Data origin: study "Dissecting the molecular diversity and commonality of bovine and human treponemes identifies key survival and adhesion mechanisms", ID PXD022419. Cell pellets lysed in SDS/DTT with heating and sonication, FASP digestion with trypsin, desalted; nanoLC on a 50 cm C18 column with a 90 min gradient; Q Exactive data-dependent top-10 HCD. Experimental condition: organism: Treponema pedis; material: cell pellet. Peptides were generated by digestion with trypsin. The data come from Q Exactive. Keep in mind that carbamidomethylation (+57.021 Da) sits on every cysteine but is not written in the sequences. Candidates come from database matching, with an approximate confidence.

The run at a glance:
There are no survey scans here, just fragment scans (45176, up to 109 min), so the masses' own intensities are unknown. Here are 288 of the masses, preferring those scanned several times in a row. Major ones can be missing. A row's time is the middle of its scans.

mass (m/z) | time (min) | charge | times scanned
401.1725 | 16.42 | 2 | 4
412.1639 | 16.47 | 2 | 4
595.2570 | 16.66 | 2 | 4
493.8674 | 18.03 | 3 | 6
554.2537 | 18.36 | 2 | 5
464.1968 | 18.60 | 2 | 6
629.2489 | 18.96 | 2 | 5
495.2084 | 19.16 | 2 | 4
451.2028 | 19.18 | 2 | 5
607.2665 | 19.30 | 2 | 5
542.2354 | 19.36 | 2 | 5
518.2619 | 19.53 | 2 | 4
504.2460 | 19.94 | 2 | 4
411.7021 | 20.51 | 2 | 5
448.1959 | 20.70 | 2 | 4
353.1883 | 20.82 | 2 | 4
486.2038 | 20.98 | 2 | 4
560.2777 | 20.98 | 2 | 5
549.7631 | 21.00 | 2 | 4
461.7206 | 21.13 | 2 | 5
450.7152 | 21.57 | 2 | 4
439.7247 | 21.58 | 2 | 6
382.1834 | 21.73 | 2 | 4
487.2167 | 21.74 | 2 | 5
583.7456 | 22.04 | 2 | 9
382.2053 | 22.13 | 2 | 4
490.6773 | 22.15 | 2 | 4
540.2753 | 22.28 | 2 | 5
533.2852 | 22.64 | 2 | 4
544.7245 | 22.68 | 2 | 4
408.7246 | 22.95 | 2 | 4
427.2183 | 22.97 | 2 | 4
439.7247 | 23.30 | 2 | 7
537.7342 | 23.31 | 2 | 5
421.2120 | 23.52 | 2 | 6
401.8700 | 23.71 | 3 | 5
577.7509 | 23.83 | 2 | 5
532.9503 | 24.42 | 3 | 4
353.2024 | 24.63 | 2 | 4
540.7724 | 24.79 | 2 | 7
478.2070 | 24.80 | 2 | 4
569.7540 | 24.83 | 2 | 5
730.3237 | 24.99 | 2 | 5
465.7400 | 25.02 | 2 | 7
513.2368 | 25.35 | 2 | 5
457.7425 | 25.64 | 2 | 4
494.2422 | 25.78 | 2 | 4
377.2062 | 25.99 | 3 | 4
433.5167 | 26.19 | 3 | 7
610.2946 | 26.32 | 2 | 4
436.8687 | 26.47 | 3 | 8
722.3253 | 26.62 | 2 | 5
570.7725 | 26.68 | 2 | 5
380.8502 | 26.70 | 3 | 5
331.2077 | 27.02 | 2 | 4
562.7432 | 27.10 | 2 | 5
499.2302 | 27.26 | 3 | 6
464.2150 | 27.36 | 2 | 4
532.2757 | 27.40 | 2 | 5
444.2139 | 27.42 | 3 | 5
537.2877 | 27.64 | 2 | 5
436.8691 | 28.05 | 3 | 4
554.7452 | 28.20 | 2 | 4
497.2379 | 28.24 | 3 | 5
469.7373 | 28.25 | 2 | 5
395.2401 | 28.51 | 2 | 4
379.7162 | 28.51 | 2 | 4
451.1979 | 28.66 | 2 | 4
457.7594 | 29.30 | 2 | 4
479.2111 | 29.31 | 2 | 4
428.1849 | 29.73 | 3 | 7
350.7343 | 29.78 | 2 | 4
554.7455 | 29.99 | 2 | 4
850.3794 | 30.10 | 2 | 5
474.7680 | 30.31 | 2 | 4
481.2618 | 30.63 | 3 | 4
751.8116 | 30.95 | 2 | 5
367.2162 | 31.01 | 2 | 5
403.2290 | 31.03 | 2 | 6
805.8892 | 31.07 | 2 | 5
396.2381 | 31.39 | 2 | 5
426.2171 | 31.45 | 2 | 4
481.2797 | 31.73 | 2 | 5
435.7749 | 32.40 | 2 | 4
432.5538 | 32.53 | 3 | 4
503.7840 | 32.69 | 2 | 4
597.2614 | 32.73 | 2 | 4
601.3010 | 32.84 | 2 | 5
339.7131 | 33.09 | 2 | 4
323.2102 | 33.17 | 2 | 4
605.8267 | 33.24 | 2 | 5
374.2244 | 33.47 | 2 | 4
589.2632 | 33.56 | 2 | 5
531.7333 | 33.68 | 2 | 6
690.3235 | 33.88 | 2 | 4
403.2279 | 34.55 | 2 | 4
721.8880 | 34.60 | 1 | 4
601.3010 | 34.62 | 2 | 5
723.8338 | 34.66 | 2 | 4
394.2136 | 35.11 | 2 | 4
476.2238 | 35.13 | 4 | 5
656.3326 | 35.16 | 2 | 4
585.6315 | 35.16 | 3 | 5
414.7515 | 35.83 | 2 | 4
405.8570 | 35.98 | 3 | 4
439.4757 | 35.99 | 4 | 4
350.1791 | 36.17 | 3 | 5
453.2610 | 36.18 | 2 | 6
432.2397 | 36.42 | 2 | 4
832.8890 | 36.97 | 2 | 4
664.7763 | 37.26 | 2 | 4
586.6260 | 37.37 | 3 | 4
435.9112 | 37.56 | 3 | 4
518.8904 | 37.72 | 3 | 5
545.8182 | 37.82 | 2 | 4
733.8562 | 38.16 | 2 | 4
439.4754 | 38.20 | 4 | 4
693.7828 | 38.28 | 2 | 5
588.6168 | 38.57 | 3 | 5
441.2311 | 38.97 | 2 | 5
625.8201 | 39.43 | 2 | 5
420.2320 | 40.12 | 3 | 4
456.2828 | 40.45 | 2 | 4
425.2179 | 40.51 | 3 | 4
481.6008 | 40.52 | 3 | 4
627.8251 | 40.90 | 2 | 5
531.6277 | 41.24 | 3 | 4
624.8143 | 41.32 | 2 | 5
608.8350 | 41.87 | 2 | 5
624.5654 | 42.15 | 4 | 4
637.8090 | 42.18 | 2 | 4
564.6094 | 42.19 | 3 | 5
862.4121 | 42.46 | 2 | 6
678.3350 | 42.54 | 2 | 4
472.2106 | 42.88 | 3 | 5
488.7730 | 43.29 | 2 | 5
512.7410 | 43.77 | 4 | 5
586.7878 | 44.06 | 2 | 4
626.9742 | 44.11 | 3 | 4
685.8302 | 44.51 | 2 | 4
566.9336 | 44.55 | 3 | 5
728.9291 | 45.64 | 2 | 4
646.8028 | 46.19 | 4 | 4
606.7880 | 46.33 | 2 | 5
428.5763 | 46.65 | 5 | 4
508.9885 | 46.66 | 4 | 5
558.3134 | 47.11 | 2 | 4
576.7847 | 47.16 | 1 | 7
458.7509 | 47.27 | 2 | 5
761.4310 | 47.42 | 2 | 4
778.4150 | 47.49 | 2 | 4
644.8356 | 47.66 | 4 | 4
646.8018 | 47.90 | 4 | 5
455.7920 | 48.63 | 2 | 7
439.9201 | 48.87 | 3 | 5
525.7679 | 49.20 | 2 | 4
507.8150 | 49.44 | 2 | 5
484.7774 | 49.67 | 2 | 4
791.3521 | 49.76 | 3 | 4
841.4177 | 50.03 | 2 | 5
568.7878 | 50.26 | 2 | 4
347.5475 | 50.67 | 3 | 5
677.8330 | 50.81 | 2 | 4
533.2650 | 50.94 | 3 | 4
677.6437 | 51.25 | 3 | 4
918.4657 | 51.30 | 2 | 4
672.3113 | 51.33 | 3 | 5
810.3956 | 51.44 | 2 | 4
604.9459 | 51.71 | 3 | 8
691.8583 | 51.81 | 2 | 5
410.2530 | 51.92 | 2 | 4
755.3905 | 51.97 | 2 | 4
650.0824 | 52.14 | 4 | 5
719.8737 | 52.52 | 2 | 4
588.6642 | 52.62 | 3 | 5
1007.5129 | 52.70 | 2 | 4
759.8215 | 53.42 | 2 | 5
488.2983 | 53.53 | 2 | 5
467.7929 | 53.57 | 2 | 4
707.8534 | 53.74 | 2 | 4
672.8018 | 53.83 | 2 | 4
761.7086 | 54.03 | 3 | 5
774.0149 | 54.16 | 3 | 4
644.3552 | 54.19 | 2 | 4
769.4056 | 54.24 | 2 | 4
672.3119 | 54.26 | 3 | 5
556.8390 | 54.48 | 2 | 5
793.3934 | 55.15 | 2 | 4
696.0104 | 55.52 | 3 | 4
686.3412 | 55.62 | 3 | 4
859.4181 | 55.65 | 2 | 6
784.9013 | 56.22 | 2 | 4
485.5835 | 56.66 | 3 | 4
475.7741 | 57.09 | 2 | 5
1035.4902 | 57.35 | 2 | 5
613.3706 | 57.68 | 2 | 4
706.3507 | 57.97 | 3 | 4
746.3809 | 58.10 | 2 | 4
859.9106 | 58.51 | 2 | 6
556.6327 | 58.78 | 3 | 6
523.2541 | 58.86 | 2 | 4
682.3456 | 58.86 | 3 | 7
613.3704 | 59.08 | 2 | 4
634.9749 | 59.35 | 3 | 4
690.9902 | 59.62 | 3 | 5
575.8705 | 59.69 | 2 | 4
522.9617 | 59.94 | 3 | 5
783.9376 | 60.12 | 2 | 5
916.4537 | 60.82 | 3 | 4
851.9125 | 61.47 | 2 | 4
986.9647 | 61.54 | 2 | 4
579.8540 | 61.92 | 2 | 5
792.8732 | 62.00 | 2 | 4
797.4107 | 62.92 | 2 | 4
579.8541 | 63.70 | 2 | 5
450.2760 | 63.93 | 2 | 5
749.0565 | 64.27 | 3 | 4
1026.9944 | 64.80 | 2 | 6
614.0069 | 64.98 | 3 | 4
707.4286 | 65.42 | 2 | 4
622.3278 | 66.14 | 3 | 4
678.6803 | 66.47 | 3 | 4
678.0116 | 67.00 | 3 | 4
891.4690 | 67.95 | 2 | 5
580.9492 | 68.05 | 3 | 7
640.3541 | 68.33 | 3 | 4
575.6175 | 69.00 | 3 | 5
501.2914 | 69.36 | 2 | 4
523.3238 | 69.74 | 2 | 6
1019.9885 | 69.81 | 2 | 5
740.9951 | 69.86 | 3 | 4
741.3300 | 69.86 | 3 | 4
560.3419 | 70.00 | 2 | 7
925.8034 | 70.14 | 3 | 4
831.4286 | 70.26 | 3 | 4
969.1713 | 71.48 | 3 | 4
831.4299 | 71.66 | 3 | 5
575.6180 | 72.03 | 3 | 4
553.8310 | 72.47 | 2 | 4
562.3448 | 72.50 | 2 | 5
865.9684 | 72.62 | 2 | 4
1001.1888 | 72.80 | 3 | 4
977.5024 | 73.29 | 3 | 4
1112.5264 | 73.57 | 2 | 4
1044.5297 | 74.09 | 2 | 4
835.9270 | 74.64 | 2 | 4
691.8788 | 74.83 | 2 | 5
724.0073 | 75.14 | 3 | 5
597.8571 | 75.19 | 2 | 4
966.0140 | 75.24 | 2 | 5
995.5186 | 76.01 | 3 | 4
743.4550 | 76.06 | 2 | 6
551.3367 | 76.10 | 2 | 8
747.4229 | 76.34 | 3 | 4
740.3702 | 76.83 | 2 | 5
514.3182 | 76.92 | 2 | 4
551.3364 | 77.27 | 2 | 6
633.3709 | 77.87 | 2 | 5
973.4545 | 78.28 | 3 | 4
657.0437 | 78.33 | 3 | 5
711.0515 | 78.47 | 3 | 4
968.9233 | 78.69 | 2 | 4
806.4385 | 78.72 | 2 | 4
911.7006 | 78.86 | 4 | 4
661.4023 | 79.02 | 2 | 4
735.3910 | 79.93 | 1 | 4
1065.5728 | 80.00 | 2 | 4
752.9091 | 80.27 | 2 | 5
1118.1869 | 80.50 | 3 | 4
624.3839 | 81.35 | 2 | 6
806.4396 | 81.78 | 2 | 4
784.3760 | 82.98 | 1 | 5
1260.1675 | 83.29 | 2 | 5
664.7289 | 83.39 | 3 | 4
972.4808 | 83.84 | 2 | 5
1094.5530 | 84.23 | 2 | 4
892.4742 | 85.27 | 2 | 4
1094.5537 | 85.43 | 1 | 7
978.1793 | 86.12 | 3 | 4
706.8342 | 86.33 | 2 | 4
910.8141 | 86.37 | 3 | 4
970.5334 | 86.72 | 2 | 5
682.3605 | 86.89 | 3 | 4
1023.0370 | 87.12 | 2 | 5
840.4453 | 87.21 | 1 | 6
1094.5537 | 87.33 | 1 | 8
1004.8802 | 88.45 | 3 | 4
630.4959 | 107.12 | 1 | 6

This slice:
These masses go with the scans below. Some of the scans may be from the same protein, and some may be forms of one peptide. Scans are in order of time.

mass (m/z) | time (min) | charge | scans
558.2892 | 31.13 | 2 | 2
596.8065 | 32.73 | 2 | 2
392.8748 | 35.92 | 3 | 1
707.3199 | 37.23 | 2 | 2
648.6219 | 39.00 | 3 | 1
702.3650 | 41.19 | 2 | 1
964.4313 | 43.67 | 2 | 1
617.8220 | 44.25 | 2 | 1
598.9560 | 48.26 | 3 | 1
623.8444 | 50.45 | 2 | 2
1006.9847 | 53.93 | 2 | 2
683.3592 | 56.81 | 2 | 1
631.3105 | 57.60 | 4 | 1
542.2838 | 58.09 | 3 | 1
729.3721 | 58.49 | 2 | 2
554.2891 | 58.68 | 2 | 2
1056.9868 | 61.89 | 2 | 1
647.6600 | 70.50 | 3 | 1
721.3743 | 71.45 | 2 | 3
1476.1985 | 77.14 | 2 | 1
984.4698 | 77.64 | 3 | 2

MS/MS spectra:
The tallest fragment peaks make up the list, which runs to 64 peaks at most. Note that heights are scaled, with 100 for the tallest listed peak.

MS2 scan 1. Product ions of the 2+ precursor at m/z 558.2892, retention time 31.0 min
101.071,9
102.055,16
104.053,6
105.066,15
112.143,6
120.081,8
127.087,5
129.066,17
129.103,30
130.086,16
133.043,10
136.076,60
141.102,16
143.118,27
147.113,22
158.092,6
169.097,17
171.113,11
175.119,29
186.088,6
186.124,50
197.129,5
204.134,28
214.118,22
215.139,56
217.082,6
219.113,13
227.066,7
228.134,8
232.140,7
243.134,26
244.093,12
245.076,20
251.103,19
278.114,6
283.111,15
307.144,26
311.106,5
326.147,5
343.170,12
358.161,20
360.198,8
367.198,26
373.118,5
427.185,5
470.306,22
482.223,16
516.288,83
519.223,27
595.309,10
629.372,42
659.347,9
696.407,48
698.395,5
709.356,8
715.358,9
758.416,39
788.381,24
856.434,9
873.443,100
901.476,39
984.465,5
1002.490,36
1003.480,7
What each peak is: 873.443 y8 | 516.288 y5 | 215.139 a2 | 629.372 y6 | 758.416 y7 | 1002.490 y9 | 175.119 y1 | 243.134 b2 | 358.161 b3 | 102.055 immonium E | 343.170 y3-NH3 | 360.198 y3 | 158.092 y1-NH3 | 984.465 y9-H2O
Best hit: IEDELGVNAR
Confidence: 99%
Looks chimeric with: AGDYNLDYGK, 2+, precursor 558.26. Ions: 129.066 b2 | 147.113 y1 | 204.134 y2 | 244.093 b3 | 367.198 y3 | 482.223 y4 | 595.309 y5 | 709.356 y6

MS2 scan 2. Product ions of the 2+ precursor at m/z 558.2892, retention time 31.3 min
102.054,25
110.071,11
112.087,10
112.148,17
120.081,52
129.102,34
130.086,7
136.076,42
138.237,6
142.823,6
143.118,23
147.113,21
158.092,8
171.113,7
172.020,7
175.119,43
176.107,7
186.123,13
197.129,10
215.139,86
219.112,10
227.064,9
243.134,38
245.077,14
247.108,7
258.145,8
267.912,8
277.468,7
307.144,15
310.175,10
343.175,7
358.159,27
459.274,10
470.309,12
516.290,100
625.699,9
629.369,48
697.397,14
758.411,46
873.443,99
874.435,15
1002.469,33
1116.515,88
The same precursor as scan 1 and at about the same time. The peaks in common include that scan's b2, b3, y1, y5, y6, y7, y8 and y9.
What each peak is: 516.290 y5 | 873.443 y8 | 215.139 a2 | 629.369 y6 | 758.411 y7 | 175.119 y1 | 243.134 b2 | 1002.469 y9 | 358.159 b3 | 102.054 immonium E | 143.118 internal-LG-CO | 245.077 internal-ED | 459.274 y4 | 112.087 immonium R-NH3 | 227.064 internal-ED-H2O | 158.092 y1-NH3 | 171.113 internal-LG | 343.175 y3-NH3
Best hit: IEDELGVNAR
Confidence: 99%

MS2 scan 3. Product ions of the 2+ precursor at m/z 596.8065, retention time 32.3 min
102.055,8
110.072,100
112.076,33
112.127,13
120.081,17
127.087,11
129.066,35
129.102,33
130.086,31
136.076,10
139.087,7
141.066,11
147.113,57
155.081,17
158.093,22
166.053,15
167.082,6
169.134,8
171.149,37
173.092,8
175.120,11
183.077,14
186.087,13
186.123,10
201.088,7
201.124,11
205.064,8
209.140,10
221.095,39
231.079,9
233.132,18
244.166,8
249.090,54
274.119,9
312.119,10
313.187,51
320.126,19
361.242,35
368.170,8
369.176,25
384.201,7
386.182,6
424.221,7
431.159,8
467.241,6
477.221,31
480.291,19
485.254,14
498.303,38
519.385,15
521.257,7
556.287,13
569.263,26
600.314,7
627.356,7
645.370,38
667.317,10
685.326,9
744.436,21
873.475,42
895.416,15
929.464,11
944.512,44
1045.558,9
What each peak is: 110.072 immonium H | 147.113 y1 | 249.090 b2 | 944.512 y8 | 873.475 y7 | 221.095 a2 | 645.370 y5 | 498.303 y4 | 361.242 y3 | 129.102 y1-H2O | 130.086 y1-NH3 | 744.436 y6 | 320.126 b3 | 480.291 y4-H2O | 155.081 internal-TA-H2O | 120.081 immonium F | 1045.558 y9 | 231.079 b2-H2O | 102.055 immonium E | 173.092 internal-TA | 368.170 internal-FHT-H2O | 431.159 b4-H2O | 627.356 y5-H2O | 384.201 internal-VFH | 386.182 internal-FHT
Best hit: M(ox)TAEVFHTLK
Confidence: 99%

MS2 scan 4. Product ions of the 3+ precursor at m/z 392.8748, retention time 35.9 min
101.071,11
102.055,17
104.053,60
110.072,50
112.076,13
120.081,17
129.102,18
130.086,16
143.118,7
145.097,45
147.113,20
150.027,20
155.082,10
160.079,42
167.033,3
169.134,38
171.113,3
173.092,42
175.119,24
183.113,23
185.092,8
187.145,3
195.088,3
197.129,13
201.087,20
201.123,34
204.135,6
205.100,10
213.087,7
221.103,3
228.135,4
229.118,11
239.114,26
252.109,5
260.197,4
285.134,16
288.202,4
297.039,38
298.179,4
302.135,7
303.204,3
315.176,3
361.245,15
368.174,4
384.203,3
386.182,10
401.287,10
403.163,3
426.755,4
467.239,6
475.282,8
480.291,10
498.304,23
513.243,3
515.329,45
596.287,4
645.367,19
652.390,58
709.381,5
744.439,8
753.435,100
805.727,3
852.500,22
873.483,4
Against scan 3, the neutral mass is about 16.00 Da lighter. The peaks in common include scan 3's y1, y3, y4, y5, y6 and y7.
What each peak is: 104.053 immonium M | 110.072 immonium H | 498.304 y4 | 147.113 y1 | 645.367 y5 | 129.102 y1-H2O | 102.055 immonium E | 120.081 immonium F | 130.086 y1-NH3 | 361.245 y3 | 386.182 internal-FHT | 480.291 y4-H2O | 205.100 a2 | 744.439 y6 | 302.135 internal-TAE | 368.174 internal-FHT-H2O | 873.483 y7 | 260.197 y2 | 384.203 internal-VFH | 513.243 internal-EVFH
Best hit: MTAEVFHTLK
Confidence: 99%
Looks chimeric with: IDPVTHNLIR, 3+, precursor 393.23. Ions: 175.119 y1 | 229.118 b2 | 288.202 y2 | 401.287 y3 | 515.329 y4 | 652.390 y5 | 753.435 y6 | 852.500 y7

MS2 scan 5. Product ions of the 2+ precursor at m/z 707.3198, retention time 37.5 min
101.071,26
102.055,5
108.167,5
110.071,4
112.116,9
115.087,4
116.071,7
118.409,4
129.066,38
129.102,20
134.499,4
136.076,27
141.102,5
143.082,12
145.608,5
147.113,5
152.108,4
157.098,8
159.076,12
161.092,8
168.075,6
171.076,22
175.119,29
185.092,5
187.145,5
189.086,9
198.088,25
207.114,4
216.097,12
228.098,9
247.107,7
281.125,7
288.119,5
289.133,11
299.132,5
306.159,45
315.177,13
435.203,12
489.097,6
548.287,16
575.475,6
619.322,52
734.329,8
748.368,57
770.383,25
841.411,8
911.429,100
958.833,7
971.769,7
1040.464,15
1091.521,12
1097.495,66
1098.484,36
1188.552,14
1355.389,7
What each peak is: 911.429 y7 | 1097.495 y9 | 748.368 y6 | 619.322 y5 | 306.159 y2 | 129.066 b2 | 175.119 y1 | 136.076 immonium Y | 101.071 a2 | 198.088 b3-H2O | 171.076 internal-ST-H2O | 548.287 y4 | 1040.464 y8 | 216.097 b3 | 159.076 internal-AS | 435.203 y3 | 289.133 y2-NH3 | 189.086 internal-ST | 161.092 internal-ST-CO | 288.119 internal-TGE | 299.132 b4-H2O | 102.055 immonium E
Best hit: GASTGEYEALEMR
Confidence: 99%

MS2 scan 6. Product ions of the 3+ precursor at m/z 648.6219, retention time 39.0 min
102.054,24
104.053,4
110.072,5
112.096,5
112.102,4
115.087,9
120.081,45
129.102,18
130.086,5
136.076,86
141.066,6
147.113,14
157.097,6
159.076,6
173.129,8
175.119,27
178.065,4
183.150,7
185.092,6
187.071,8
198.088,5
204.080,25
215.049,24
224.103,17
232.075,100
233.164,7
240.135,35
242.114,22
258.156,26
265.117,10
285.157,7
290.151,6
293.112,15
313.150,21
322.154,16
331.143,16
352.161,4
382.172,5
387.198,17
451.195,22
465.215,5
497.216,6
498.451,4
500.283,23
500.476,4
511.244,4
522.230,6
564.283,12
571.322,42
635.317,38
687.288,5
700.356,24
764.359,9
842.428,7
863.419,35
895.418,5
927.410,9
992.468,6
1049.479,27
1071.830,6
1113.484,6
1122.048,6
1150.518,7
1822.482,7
What each peak is: 232.075 b2 | 136.076 immonium Y | 571.322 y5-CH4SO | 635.317 y5 | 863.419 y7-CH4SO | 175.119 y1 | 258.156 y2-CH4SO | 204.080 a2 | 700.356 y6-CH4SO | 102.054 immonium E | 500.283 y4-CH4SO | 242.114 internal-PSG | 451.195 y3 | 313.150 internal-PSGA | 387.198 y3-CH4SO | 224.103 internal-PSG-H2O | 331.143 b3 | 322.154 y2 | 564.283 y4 | 764.359 y6 | 992.468 y8-CH4SO | 497.216 b5-H2O | 1113.484 y9 | 104.053 immonium M
Best hit: ACVPSGASTGEYEALEM(ox)R
Confidence: 99%

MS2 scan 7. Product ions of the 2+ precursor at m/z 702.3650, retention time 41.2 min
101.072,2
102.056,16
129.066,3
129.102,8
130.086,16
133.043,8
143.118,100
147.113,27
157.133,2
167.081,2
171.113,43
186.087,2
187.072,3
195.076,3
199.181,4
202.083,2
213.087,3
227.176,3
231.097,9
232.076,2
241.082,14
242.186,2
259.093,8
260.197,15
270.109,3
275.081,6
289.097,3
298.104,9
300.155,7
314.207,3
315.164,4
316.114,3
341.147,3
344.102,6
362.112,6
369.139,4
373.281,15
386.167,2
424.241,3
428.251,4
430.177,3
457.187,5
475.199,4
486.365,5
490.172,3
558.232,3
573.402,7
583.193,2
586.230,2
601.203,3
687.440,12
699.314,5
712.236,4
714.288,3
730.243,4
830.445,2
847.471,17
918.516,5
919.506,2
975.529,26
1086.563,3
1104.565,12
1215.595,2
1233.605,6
What each peak is: 143.118 a2 | 171.113 b2 | 147.113 y1 | 975.529 y9 | 847.471 y7 | 102.056 immonium E | 130.086 y1-NH3 | 373.281 y3 | 260.197 y2 | 241.082 internal-EE-H2O | 1104.565 y10 | 687.440 y6 | 298.104 internal-EEG-H2O | 231.097 internal-EE-CO | 129.102 y1-H2O | 259.093 internal-EE | 133.043 immonium C(cam) | 573.402 y5 | 300.155 b3 | 275.081 internal-CN | 1233.605 y11 | 362.112 internal-CNS | 344.102 internal-CNS-H2O | 486.365 y4 | 918.516 y8 | 315.164 internal-NSI | 199.181 internal-IL-CO | 475.199 internal-CNSI | 428.251 internal-NSIL | 129.066 internal-GA | 314.207 internal-SIL | 187.072 internal-EG | 316.114 internal-EEG | 1086.563 y10-H2O | 289.097 internal-GAC | 424.241 y7(2+) | 227.176 internal-IL | 202.083 internal-NS | 830.445 y7-NH3 | 101.072 internal-GA-CO | 232.076 internal-AC | 242.186 y2-H2O | 1215.595 y11-H2O
Best hit: GIEEGACNSILIK
Confidence: 99%

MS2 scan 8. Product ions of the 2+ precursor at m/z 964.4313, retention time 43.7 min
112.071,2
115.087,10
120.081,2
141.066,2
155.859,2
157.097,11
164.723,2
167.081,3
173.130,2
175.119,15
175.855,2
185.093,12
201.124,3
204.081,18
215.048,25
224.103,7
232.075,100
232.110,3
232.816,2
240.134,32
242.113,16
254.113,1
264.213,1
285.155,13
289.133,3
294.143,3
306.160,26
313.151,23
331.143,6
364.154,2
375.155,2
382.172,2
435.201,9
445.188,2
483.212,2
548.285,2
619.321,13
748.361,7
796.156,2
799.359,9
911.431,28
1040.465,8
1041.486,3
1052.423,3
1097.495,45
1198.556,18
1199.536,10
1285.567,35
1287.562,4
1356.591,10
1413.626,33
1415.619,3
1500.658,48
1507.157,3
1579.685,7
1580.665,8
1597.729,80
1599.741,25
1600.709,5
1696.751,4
Against scan 6, this peptide measures about 16.00 Da lighter. The peaks in common include scan 6's b2, b3 and y1. Moved by the same mass: scan 6's y2 to 306.160, y3 to 435.201, y4 to 548.285, y5 to 619.321, y6 to 748.361.
What each peak is: 232.075 b2 | 1597.729 y15 | 1500.658 y14 | 1097.495 y9 | 1285.567 y11 | 1413.626 y13 | 911.431 y7 | 306.160 y2 | 313.151 internal-PSGA | 1198.556 y10 | 204.081 a2 | 242.113 internal-PSG | 175.119 y1 | 619.321 y5 | 185.093 internal-PS | 157.097 internal-PS-CO | 1356.591 y12 | 435.201 y3 | 799.359 y15(2+) | 1580.665 y15-NH3 | 1040.465 y8 | 1579.685 y15-H2O | 224.103 internal-PSG-H2O | 748.361 y6 | 331.143 b3 | 289.133 y2-NH3 | 167.081 internal-PS-H2O | 548.285 y4
Best hit: ACVPSGASTGEYEALEMR
Confidence: 99%

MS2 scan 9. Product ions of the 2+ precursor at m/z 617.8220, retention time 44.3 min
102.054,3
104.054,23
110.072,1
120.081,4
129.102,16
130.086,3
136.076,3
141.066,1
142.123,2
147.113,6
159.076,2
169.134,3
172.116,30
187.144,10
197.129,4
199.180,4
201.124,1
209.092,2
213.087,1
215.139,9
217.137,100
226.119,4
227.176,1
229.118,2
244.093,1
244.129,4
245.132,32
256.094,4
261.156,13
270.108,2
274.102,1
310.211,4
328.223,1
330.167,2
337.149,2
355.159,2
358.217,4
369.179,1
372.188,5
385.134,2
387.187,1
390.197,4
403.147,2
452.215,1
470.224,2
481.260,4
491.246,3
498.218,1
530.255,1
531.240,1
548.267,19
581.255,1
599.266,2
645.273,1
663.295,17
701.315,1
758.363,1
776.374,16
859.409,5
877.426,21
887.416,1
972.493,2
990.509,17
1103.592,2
What each peak is: 217.137 a2 | 245.132 b2 | 104.054 immonium M | 877.426 y8 | 548.267 y5 | 663.295 y6 | 990.509 y9 | 776.374 y7 | 129.102 y1-H2O | 261.156 y2 | 187.144 internal-LT-CO | 215.139 internal-LT | 147.113 y1 | 372.188 y3-H2O | 859.409 y8-H2O | 244.129 y2-NH3 | 256.094 internal-DGT-H2O | 199.180 internal-LL-CO | 358.217 b3 | 310.211 internal-LLT-H2O | 390.197 y3 | 197.129 internal-LT-H2O | 491.246 y4 | 130.086 y1-NH3 | 102.054 immonium E | 403.147 internal-DGTE | 1103.592 y10 | 330.167 internal-TLD | 159.076 internal-GT | 972.493 y9-H2O | 229.118 internal-LD | 201.124 internal-LD-CO | 531.240 y5-NH3 | 227.176 internal-LL | 387.187 internal-TLDG | 530.255 y5-H2O | 758.363 y7-H2O | 244.093 internal-EN | 141.066 internal-GT-H2O | 328.223 internal-LLT | 274.102 internal-DGT
Best hit: MLLTLDGTENK
Confidence: 99%

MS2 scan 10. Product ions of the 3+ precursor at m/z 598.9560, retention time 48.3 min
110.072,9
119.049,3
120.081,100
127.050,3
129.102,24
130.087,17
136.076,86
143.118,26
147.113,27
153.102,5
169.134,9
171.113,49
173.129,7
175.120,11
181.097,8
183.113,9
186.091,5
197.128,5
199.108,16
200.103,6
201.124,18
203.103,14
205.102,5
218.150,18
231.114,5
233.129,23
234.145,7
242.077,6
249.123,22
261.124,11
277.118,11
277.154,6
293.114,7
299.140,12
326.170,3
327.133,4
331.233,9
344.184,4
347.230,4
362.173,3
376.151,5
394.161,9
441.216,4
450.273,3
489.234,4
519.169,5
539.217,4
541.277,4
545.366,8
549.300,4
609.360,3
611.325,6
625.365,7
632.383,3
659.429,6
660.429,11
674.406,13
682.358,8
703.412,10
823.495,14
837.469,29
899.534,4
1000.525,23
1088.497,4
What each peak is: 120.081 immonium F | 136.076 immonium Y | 201.124 a2 | 175.120 y1 | 110.072 immonium H | 682.358 y6 | 611.325 y5 | 441.216 y3 | 1088.497 y9
Best hit: EVFTVMNEYAGIEHR
Confidence: 90%
Looks chimeric with: TPYYETLLAK, 2+, precursor 599.82. Ions: 147.113 y1 | 199.108 b2 | 218.150 y2 | 331.233 y3 | 674.406 y6 | 837.469 y7 | 1000.525 y8

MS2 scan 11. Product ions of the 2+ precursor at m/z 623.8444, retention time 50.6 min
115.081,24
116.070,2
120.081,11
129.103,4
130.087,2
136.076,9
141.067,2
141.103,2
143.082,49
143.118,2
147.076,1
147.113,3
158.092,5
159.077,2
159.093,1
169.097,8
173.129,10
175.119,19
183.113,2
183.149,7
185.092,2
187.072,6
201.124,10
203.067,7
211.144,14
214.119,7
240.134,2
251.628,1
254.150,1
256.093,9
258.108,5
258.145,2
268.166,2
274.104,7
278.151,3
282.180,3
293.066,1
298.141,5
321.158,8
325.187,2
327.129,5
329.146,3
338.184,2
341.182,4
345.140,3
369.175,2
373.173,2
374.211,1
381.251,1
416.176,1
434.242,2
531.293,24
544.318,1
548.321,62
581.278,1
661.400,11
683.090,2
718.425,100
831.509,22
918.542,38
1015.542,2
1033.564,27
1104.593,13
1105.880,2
What each peak is: 718.425 y6 | 548.321 y4 | 143.082 b2 | 918.542 y8 | 1033.564 y9 | 531.293 y4-NH3 | 831.509 y7 | 175.119 y1 | 211.144 internal-LP | 1104.593 y10 | 661.400 y5 | 173.129 internal-SL-CO | 201.124 internal-SL | 136.076 immonium Y | 256.093 internal-ADS-H2O | 321.158 y2-NH3 | 214.119 b3 | 183.149 internal-LP-CO | 274.104 internal-ADS | 203.067 internal-DS | 187.072 internal-AD | 258.108 internal-AAD | 158.092 y1-NH3 | 329.146 b4 | 345.140 internal-AADS | 159.077 internal-AD-CO | 268.166 internal-GLP | 183.113 internal-SL-H2O | 240.134 internal-SLG-H2O | 434.242 y3-NH3 | 373.173 internal-DSLG | 1015.542 y9-H2O | 258.145 internal-SLG | 338.184 y2 | 381.251 internal-LGLP | 416.176 b5
Best hit: AAADSLGLPLYR
Confidence: 99%

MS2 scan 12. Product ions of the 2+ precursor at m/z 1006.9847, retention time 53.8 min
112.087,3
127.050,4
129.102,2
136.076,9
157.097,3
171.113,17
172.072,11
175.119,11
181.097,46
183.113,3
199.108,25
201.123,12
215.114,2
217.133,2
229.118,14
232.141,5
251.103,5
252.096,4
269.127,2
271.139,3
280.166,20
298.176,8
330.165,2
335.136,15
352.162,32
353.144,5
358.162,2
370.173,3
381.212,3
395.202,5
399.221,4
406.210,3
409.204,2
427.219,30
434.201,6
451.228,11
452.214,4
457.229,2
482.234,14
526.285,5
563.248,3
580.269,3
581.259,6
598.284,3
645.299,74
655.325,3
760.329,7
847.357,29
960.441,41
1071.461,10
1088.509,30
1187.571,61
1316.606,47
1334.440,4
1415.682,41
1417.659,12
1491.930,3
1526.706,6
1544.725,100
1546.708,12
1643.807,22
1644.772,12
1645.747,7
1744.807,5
What each peak is: 1544.725 y13 | 645.299 y5 | 1187.571 y10 | 1316.606 y11 | 181.097 internal-PT-H2O | 1415.682 y12 | 960.441 y8 | 352.162 b4-H2O | 427.219 internal-PTVE | 1088.509 y9 | 847.357 y7 | 199.108 internal-PT | 1643.807 y14 | 280.166 internal-PTV-H2O | 171.113 internal-PT-CO | 482.234 y4 | 229.118 internal-VE | 201.123 internal-TV | 172.072 b2 | 175.119 y1 | 451.228 b5-H2O | 1071.461 y9-NH3 | 136.076 immonium Y | 298.176 internal-PTV | 760.329 y6 | 581.259 b6-NH3 | 1526.706 y13-H2O | 395.202 y3 | 232.141 y2 | 251.103 internal-YS | 526.285 internal-PTVEV | 353.144 b4-NH3 | 252.096 b3-NH3 | 452.214 b5-NH3 | 112.087 immonium R-NH3 | 183.113 internal-TV-H2O | 580.269 b6-H2O | 598.284 b6 | 370.173 b4 | 215.114 y2-NH3 | 269.127 b3 | 358.162 internal-EVE | 330.165 internal-TVE | 457.229 internal-VEVE
Best hit: GNPTVEVEVQLSDYSYGR
Confidence: 99%

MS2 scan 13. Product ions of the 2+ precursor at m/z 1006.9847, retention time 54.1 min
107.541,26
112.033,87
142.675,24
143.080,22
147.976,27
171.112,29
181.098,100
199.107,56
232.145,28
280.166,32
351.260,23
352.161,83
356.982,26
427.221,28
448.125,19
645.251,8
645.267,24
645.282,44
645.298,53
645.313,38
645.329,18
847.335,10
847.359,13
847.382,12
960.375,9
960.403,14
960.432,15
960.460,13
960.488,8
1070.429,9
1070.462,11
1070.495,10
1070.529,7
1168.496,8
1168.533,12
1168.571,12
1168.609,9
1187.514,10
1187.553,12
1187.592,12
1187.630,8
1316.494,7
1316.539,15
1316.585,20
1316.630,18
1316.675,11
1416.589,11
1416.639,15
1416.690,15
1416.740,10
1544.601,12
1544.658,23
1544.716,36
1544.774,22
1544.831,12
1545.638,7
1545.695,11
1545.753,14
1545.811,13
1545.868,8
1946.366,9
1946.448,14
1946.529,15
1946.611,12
The same precursor as scan 12 and at about the same time. The peaks in common include scan 12's y2, y5, y7, y8, y10, y11 and y13.
What each peak is: 352.161 b4-H2O | 645.298 y5 | 1544.716 y13 | 427.221 internal-PTVE | 232.145 y2 | 1316.630 y11 | 960.432 y8 | 847.359 y7 | 1187.553 y10 | 1070.495 y9-H2O
Best hit: GNPTVEVEVQLSDYSYGR
Confidence: 90%

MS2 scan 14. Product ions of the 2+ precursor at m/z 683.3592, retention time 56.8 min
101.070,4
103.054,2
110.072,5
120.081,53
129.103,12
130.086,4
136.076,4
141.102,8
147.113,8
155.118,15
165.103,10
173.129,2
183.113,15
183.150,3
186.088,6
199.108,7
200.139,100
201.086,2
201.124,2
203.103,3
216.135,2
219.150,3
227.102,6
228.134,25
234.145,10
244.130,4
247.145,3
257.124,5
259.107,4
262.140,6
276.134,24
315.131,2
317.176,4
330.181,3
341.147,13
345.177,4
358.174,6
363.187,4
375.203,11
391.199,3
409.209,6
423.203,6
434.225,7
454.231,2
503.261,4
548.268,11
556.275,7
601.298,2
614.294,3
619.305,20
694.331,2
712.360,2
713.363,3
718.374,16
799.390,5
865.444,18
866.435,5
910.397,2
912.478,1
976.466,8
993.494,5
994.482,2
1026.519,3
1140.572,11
What each peak is: 120.081 immonium F | 129.103 y1-H2O | 147.113 y1 | 556.275 y4 | 409.209 y3 | 262.140 y2 | 799.390 y7 | 130.086 y1-NH3 | 244.130 y2-H2O | 1026.519 y9 | 183.150 a2 | 391.199 y3-H2O | 454.231 b4 | 712.360 y6 | 694.331 b7-NH3 | 912.478 y8
Best hit: LPENLSGVFFDK
Confidence: 99%
Looks chimeric with: NIFQFVANAESK, 2+, precursor 684.35. Ions: 228.134 b2 | 234.145 y2 | 363.187 y3 | 375.203 b3 | 434.225 y4 | 503.261 b4 | 548.268 y5 | 619.305 y6 | 718.374 y7 | 865.444 y8 | 993.494 y9 | 1140.572 y10

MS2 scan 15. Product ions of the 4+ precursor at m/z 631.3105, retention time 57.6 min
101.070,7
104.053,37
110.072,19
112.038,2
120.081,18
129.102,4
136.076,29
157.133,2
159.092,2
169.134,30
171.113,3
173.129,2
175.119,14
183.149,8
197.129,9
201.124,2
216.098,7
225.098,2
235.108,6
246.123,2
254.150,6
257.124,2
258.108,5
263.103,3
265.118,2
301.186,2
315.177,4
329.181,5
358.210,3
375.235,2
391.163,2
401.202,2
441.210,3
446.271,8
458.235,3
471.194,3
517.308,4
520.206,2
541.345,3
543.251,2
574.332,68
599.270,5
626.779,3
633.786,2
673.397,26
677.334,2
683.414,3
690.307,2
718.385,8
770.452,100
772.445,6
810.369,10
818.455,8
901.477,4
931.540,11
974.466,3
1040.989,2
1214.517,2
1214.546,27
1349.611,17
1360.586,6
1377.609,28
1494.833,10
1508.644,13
What each peak is: 770.452 y8 | 574.332 y6 | 104.053 immonium M | 169.134 internal-PV-CO | 136.076 immonium Y | 1377.609 b11 | 1214.546 b10 | 673.397 y7 | 110.072 immonium H | 120.081 immonium F | 1349.611 a11 | 1508.644 b12 | 810.369 b7 | 197.129 internal-PV | 446.271 y4 | 101.070 immonium Q | 254.150 internal-PVG | 1360.586 b11-NH3 | 235.108 internal-DF-CO | 258.108 internal-QE | 329.181 internal-AASV | 599.270 b10-NH3(2+) | 517.308 y5 | 901.477 y9 | 358.210 y3-NH3 | 263.103 internal-DF | 375.235 y3 | 543.251 b9(2+) | 225.098 b2 | 677.334 b6-H2O | 520.206 internal-DFQE | 391.163 internal-DFQ
Best hit: HSDNKIDFQEYMIMPVGAASVR(me)
Confidence: 35%

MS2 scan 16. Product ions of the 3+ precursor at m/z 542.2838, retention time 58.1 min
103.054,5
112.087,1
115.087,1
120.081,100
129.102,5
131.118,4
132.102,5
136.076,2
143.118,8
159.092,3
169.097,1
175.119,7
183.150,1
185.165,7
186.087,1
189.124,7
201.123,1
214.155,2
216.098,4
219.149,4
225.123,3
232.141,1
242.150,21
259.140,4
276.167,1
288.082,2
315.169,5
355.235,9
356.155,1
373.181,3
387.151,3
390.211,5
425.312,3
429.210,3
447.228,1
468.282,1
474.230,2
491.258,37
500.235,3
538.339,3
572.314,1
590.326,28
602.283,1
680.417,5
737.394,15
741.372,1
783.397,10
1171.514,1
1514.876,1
What each peak is: 120.081 immonium F | 491.258 y4 | 590.326 y5 | 242.150 b2 | 737.394 y6 | 355.235 b3 | 175.119 y1 | 390.211 y3 | 315.169 internal-VTN | 259.140 y2-NH3 | 216.098 internal-TN | 387.151 internal-VGDD | 225.123 b2-NH3 | 373.181 y3-NH3 | 214.155 a2 | 474.230 y4-NH3 | 288.082 internal-GDD | 741.372 b7 | 276.167 y2 | 112.087 immonium R-NH3 | 201.123 internal-VT | 572.314 y5-H2O
Best hit: IQIVGDDFFVTNTR
Confidence: 99%

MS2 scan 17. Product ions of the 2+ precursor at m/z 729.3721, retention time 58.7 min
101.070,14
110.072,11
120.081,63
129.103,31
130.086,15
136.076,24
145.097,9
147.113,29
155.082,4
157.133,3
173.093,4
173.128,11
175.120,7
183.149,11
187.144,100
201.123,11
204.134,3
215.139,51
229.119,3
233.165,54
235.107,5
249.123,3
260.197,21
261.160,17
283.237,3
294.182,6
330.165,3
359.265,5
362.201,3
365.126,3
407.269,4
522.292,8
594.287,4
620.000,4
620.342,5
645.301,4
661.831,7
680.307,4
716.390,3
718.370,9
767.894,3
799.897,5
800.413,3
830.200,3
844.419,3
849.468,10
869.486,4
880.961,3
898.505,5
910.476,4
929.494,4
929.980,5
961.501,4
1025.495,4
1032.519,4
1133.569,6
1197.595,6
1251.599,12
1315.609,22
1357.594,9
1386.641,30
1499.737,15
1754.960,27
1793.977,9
What each peak is: 120.081 immonium F | 233.165 a2 | 129.103 y1-H2O | 147.113 y1 | 261.160 b2 | 130.086 y1-NH3 | 101.070 immonium Q | 522.292 y4 | 1197.595 y10 | 294.182 y2 | 1025.495 y8 | 910.476 y7 | 961.501 y8-CH4SO | 407.269 y3
Best hit: LFTADQM(ox)IDLFK
Confidence: 99%

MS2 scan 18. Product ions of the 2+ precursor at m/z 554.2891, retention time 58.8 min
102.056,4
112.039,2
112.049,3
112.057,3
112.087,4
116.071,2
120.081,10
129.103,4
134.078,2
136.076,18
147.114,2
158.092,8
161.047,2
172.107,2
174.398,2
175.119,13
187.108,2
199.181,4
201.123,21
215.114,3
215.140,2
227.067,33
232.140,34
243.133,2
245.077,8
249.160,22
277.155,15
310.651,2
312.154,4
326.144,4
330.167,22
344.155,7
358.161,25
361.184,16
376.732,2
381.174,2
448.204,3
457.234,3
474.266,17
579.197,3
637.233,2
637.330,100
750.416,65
What each peak is: 637.330 y5 | 750.416 y6 | 232.140 y2 | 227.067 b2-H2O | 358.161 b3 | 330.167 a3 | 249.160 internal-IY-CO | 136.076 immonium Y | 474.266 y4 | 361.184 y3 | 277.155 internal-IY | 175.119 y1 | 158.092 y1-NH3 | 245.077 b2 | 344.155 y3-NH3 | 102.056 a1 | 112.087 immonium R-NH3 | 215.114 y2-NH3 | 215.140 internal-IE-CO | 243.133 internal-IE
Best hit: (ac)-SDIIYIEGR
Confidence: 99%

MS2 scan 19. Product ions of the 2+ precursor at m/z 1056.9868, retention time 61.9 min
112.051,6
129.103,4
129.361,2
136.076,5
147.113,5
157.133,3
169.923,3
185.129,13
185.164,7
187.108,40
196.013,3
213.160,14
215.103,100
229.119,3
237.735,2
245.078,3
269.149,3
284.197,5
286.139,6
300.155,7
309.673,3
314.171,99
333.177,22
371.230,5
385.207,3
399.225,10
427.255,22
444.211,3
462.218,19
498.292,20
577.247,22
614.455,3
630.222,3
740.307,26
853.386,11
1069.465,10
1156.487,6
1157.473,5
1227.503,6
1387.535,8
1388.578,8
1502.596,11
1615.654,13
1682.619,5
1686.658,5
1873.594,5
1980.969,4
What each peak is: 215.103 b2 | 314.171 b3 | 187.108 a2 | 740.307 y6 | 577.247 y5 | 427.255 b4 | 333.177 y3 | 498.292 b5 | 462.218 y4 | 213.160 internal-VI | 185.129 internal-IA | 853.386 y7 | 1502.596 y13 | 1069.465 y9 | 300.155 internal-ALD | 185.164 internal-VI-CO | 1156.487 y10 | 284.197 internal-VIA | 136.076 immonium Y | 147.113 y1 | 129.103 y1-H2O | 157.133 internal-IA-CO | 245.078 internal-DE | 444.211 y4-H2O | 229.119 internal-LD
Best hit: DVVIALDCASSELYDEGEK
Confidence: 99%

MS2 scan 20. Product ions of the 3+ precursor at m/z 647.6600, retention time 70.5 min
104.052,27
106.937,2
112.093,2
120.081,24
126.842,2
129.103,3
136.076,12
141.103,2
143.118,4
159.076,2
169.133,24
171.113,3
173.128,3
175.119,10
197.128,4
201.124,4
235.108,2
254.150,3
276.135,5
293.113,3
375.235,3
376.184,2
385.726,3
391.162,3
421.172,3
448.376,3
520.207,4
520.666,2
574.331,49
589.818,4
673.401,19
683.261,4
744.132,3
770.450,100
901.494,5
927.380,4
What each peak is: no assignments
Best hit: no peptide assigned

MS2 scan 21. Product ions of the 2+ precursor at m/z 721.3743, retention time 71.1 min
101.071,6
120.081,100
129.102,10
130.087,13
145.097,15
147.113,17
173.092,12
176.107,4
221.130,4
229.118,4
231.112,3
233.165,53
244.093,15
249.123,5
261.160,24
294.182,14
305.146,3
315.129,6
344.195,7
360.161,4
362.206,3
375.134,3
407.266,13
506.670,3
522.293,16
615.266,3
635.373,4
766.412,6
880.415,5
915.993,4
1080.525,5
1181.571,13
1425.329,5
Relative to scan 17, the neutral mass is about 16.00 Da lighter. Shared peaks include that scan's b2, y1, y2, y3 and y4.
What each peak is: 120.081 immonium F | 233.165 a2 | 261.160 b2 | 147.113 y1 | 522.293 y4 | 244.093 internal-DQ | 145.097 internal-TA-CO | 294.182 y2 | 1181.571 y10 | 130.087 y1-NH3 | 407.266 y3 | 173.092 internal-TA | 129.102 y1-H2O | 344.195 b3-H2O | 766.412 y6 | 315.129 internal-ADQ | 101.071 immonium Q | 1080.525 y9 | 249.123 internal-FT | 221.130 internal-FT-CO | 635.373 y5 | 360.161 internal-MID | 229.118 internal-ID | 362.206 b3 | 375.134 internal-DQM | 231.112 internal-FT-H2O
Best hit: LFTADQMIDLFK
Confidence: 99%

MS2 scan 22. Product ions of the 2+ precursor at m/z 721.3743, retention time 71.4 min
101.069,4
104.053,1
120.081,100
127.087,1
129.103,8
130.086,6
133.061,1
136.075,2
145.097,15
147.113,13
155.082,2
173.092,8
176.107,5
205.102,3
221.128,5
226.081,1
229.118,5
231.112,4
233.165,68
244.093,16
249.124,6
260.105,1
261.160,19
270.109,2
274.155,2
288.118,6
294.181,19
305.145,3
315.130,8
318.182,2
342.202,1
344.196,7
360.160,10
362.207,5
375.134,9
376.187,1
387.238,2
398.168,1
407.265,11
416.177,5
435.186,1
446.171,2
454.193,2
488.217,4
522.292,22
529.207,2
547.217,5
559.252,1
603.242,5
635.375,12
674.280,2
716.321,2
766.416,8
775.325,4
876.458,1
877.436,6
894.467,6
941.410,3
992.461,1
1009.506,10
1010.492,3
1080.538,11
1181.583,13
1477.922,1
The same precursor as scan 21 and at about the same time. Recurring here: that scan's y1, y2, y3, y4, y5, y6, y9 and y10.
What each peak is: 120.081 immonium F | 233.165 a2 | 522.292 y4 | 294.181 y2 | 261.160 b2 | 244.093 internal-DQ | 145.097 internal-TA-CO | 1181.583 y10 | 147.113 y1 | 635.375 y5 | 1080.538 y9 | 407.265 y3 | 1009.506 y8 | 360.160 internal-MID | 375.134 internal-DQM | 173.092 internal-TA | 766.416 y6 | 129.103 y1-H2O | 315.130 internal-ADQ | 344.196 b3-H2O | 894.467 y7 | 130.086 y1-NH3 | 288.118 internal-TAD | 249.124 internal-FT | 362.207 b3 | 221.128 internal-FT-CO | 416.177 internal-TADQ | 229.118 internal-ID | 231.112 internal-FT-H2O | 101.069 immonium Q | 488.217 internal-DQMI | 446.171 internal-ADQM | 270.109 internal-TAD-H2O | 155.082 internal-TA-H2O | 342.202 internal-IDL | 876.458 y7-H2O | 104.053 immonium M | 376.187 internal-DLF | 435.186 internal-FTAD | 260.105 internal-QM
Best hit: LFTADQMIDLFK
Confidence: 99%

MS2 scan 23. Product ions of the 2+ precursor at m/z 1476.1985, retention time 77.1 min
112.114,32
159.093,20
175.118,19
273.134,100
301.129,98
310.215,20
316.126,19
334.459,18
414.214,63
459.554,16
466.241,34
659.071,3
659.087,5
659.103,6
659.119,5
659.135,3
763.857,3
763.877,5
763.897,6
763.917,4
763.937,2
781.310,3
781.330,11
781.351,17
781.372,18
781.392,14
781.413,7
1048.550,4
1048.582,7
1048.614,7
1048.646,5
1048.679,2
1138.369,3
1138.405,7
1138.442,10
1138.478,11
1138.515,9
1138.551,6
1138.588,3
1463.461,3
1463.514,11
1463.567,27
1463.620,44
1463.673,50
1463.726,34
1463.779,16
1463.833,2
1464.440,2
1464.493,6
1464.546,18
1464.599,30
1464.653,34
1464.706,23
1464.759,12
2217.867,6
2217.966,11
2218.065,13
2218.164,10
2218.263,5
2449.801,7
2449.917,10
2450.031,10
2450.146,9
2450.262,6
What each peak is: 273.134 a2 | 301.129 b2 | 414.214 b3 | 1463.673 y12 | 466.241 y4 | 310.215 internal-PIV | 159.093 immonium W | 175.118 y1 | 781.372 y6 | 1138.478 y9 | 781.330 y13-NH3(2+) | 2450.146 y21-NH3
Best hit: NWIASYPIVSIEDPLDQNDWEGYAR
Confidence: 90%

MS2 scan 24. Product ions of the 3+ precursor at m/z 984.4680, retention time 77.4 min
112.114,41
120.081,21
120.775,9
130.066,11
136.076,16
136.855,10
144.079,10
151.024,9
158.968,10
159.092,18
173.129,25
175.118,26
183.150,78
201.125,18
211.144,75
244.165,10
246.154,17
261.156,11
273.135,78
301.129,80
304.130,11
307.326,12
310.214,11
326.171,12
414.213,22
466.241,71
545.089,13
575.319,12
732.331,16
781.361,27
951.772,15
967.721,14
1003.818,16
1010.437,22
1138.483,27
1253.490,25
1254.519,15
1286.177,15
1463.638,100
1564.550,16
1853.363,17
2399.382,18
Same neutral mass as scan 23, at another charge and at about the same time. Shared peaks include that scan's b2, b3, y1, y4, y6 and y9.
What each peak is: 1463.638 y12 | 301.129 b2 | 273.135 a2 | 183.150 internal-PI-CO | 211.144 internal-PI | 466.241 y4 | 1138.483 y9 | 781.361 y6 | 175.118 y1 | 173.129 internal-SI-CO | 1010.437 y8 | 414.213 b3 | 201.125 internal-SI | 159.092 immonium W | 246.154 y2 | 732.331 y12(2+) | 136.076 immonium Y | 326.171 internal-DPL | 310.214 internal-PIV
Best hit: NWIASYPIVSIEDPLDQNDWEGYAR
Confidence: 90%

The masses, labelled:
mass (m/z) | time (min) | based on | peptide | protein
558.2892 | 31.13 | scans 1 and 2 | IEDELGVNAR | eno
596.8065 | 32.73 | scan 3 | M(ox)TAEVFHTLK | eno
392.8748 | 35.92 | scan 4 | MTAEVFHTLK | eno
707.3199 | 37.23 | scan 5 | GASTGEYEALEMR | eno
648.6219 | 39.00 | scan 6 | ACVPSGASTGEYEALEM(ox)R | eno
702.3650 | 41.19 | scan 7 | GIEEGACNSILIK | eno
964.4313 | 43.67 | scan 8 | ACVPSGASTGEYEALEMR | eno
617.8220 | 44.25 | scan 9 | MLLTLDGTENK | eno
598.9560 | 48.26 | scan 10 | EVFTVMNEYAGIEHR | murD
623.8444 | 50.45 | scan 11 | AAADSLGLPLYR | eno
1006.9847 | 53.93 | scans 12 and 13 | GNPTVEVEVQLSDYSYGR | eno
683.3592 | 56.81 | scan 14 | LPENLSGVFFDK | murD
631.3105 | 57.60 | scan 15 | HSDNKIDFQEYMIMPVGAASVR(me) (only a guess) | eno, if the peptide is right
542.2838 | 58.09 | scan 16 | IQIVGDDFFVTNTR | eno
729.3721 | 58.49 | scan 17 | LFTADQM(ox)IDLFK | eno
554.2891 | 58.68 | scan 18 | (ac)-SDIIYIEGR | eno
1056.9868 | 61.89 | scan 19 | DVVIALDCASSELYDEGEK | eno
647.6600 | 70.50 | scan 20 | unknown | -
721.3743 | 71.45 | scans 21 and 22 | LFTADQMIDLFK | eno
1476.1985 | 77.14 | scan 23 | NWIASYPIVSIEDPLDQNDWEGYAR | eno
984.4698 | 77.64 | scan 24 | NWIASYPIVSIEDPLDQNDWEGYAR | eno

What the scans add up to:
- Scans 1, 2, 3, 4, 5, 6, 7, 8, 9, 11, 12, 13, 16, 17, 18, 19, 21, 22, 23 and 24: 13 peptides of Enolase (eno, S5ZXQ7, Treponema pedis). These scans cover residues 2-10, 17-52, 93-103, 121-132, 181-190, 235-253, 266-302, 311-324, 329-341 and 411-420 of its 433 residues. Scan 15 may belong here too.
- Scans 10 and 14: 2 peptides of UDP-N-acetylmuramoylalanine--D-glutamate ligase (murD, S5ZZA0, Treponema pedis). These scans cover residues 327-338 and 389-403 of its 540 residues.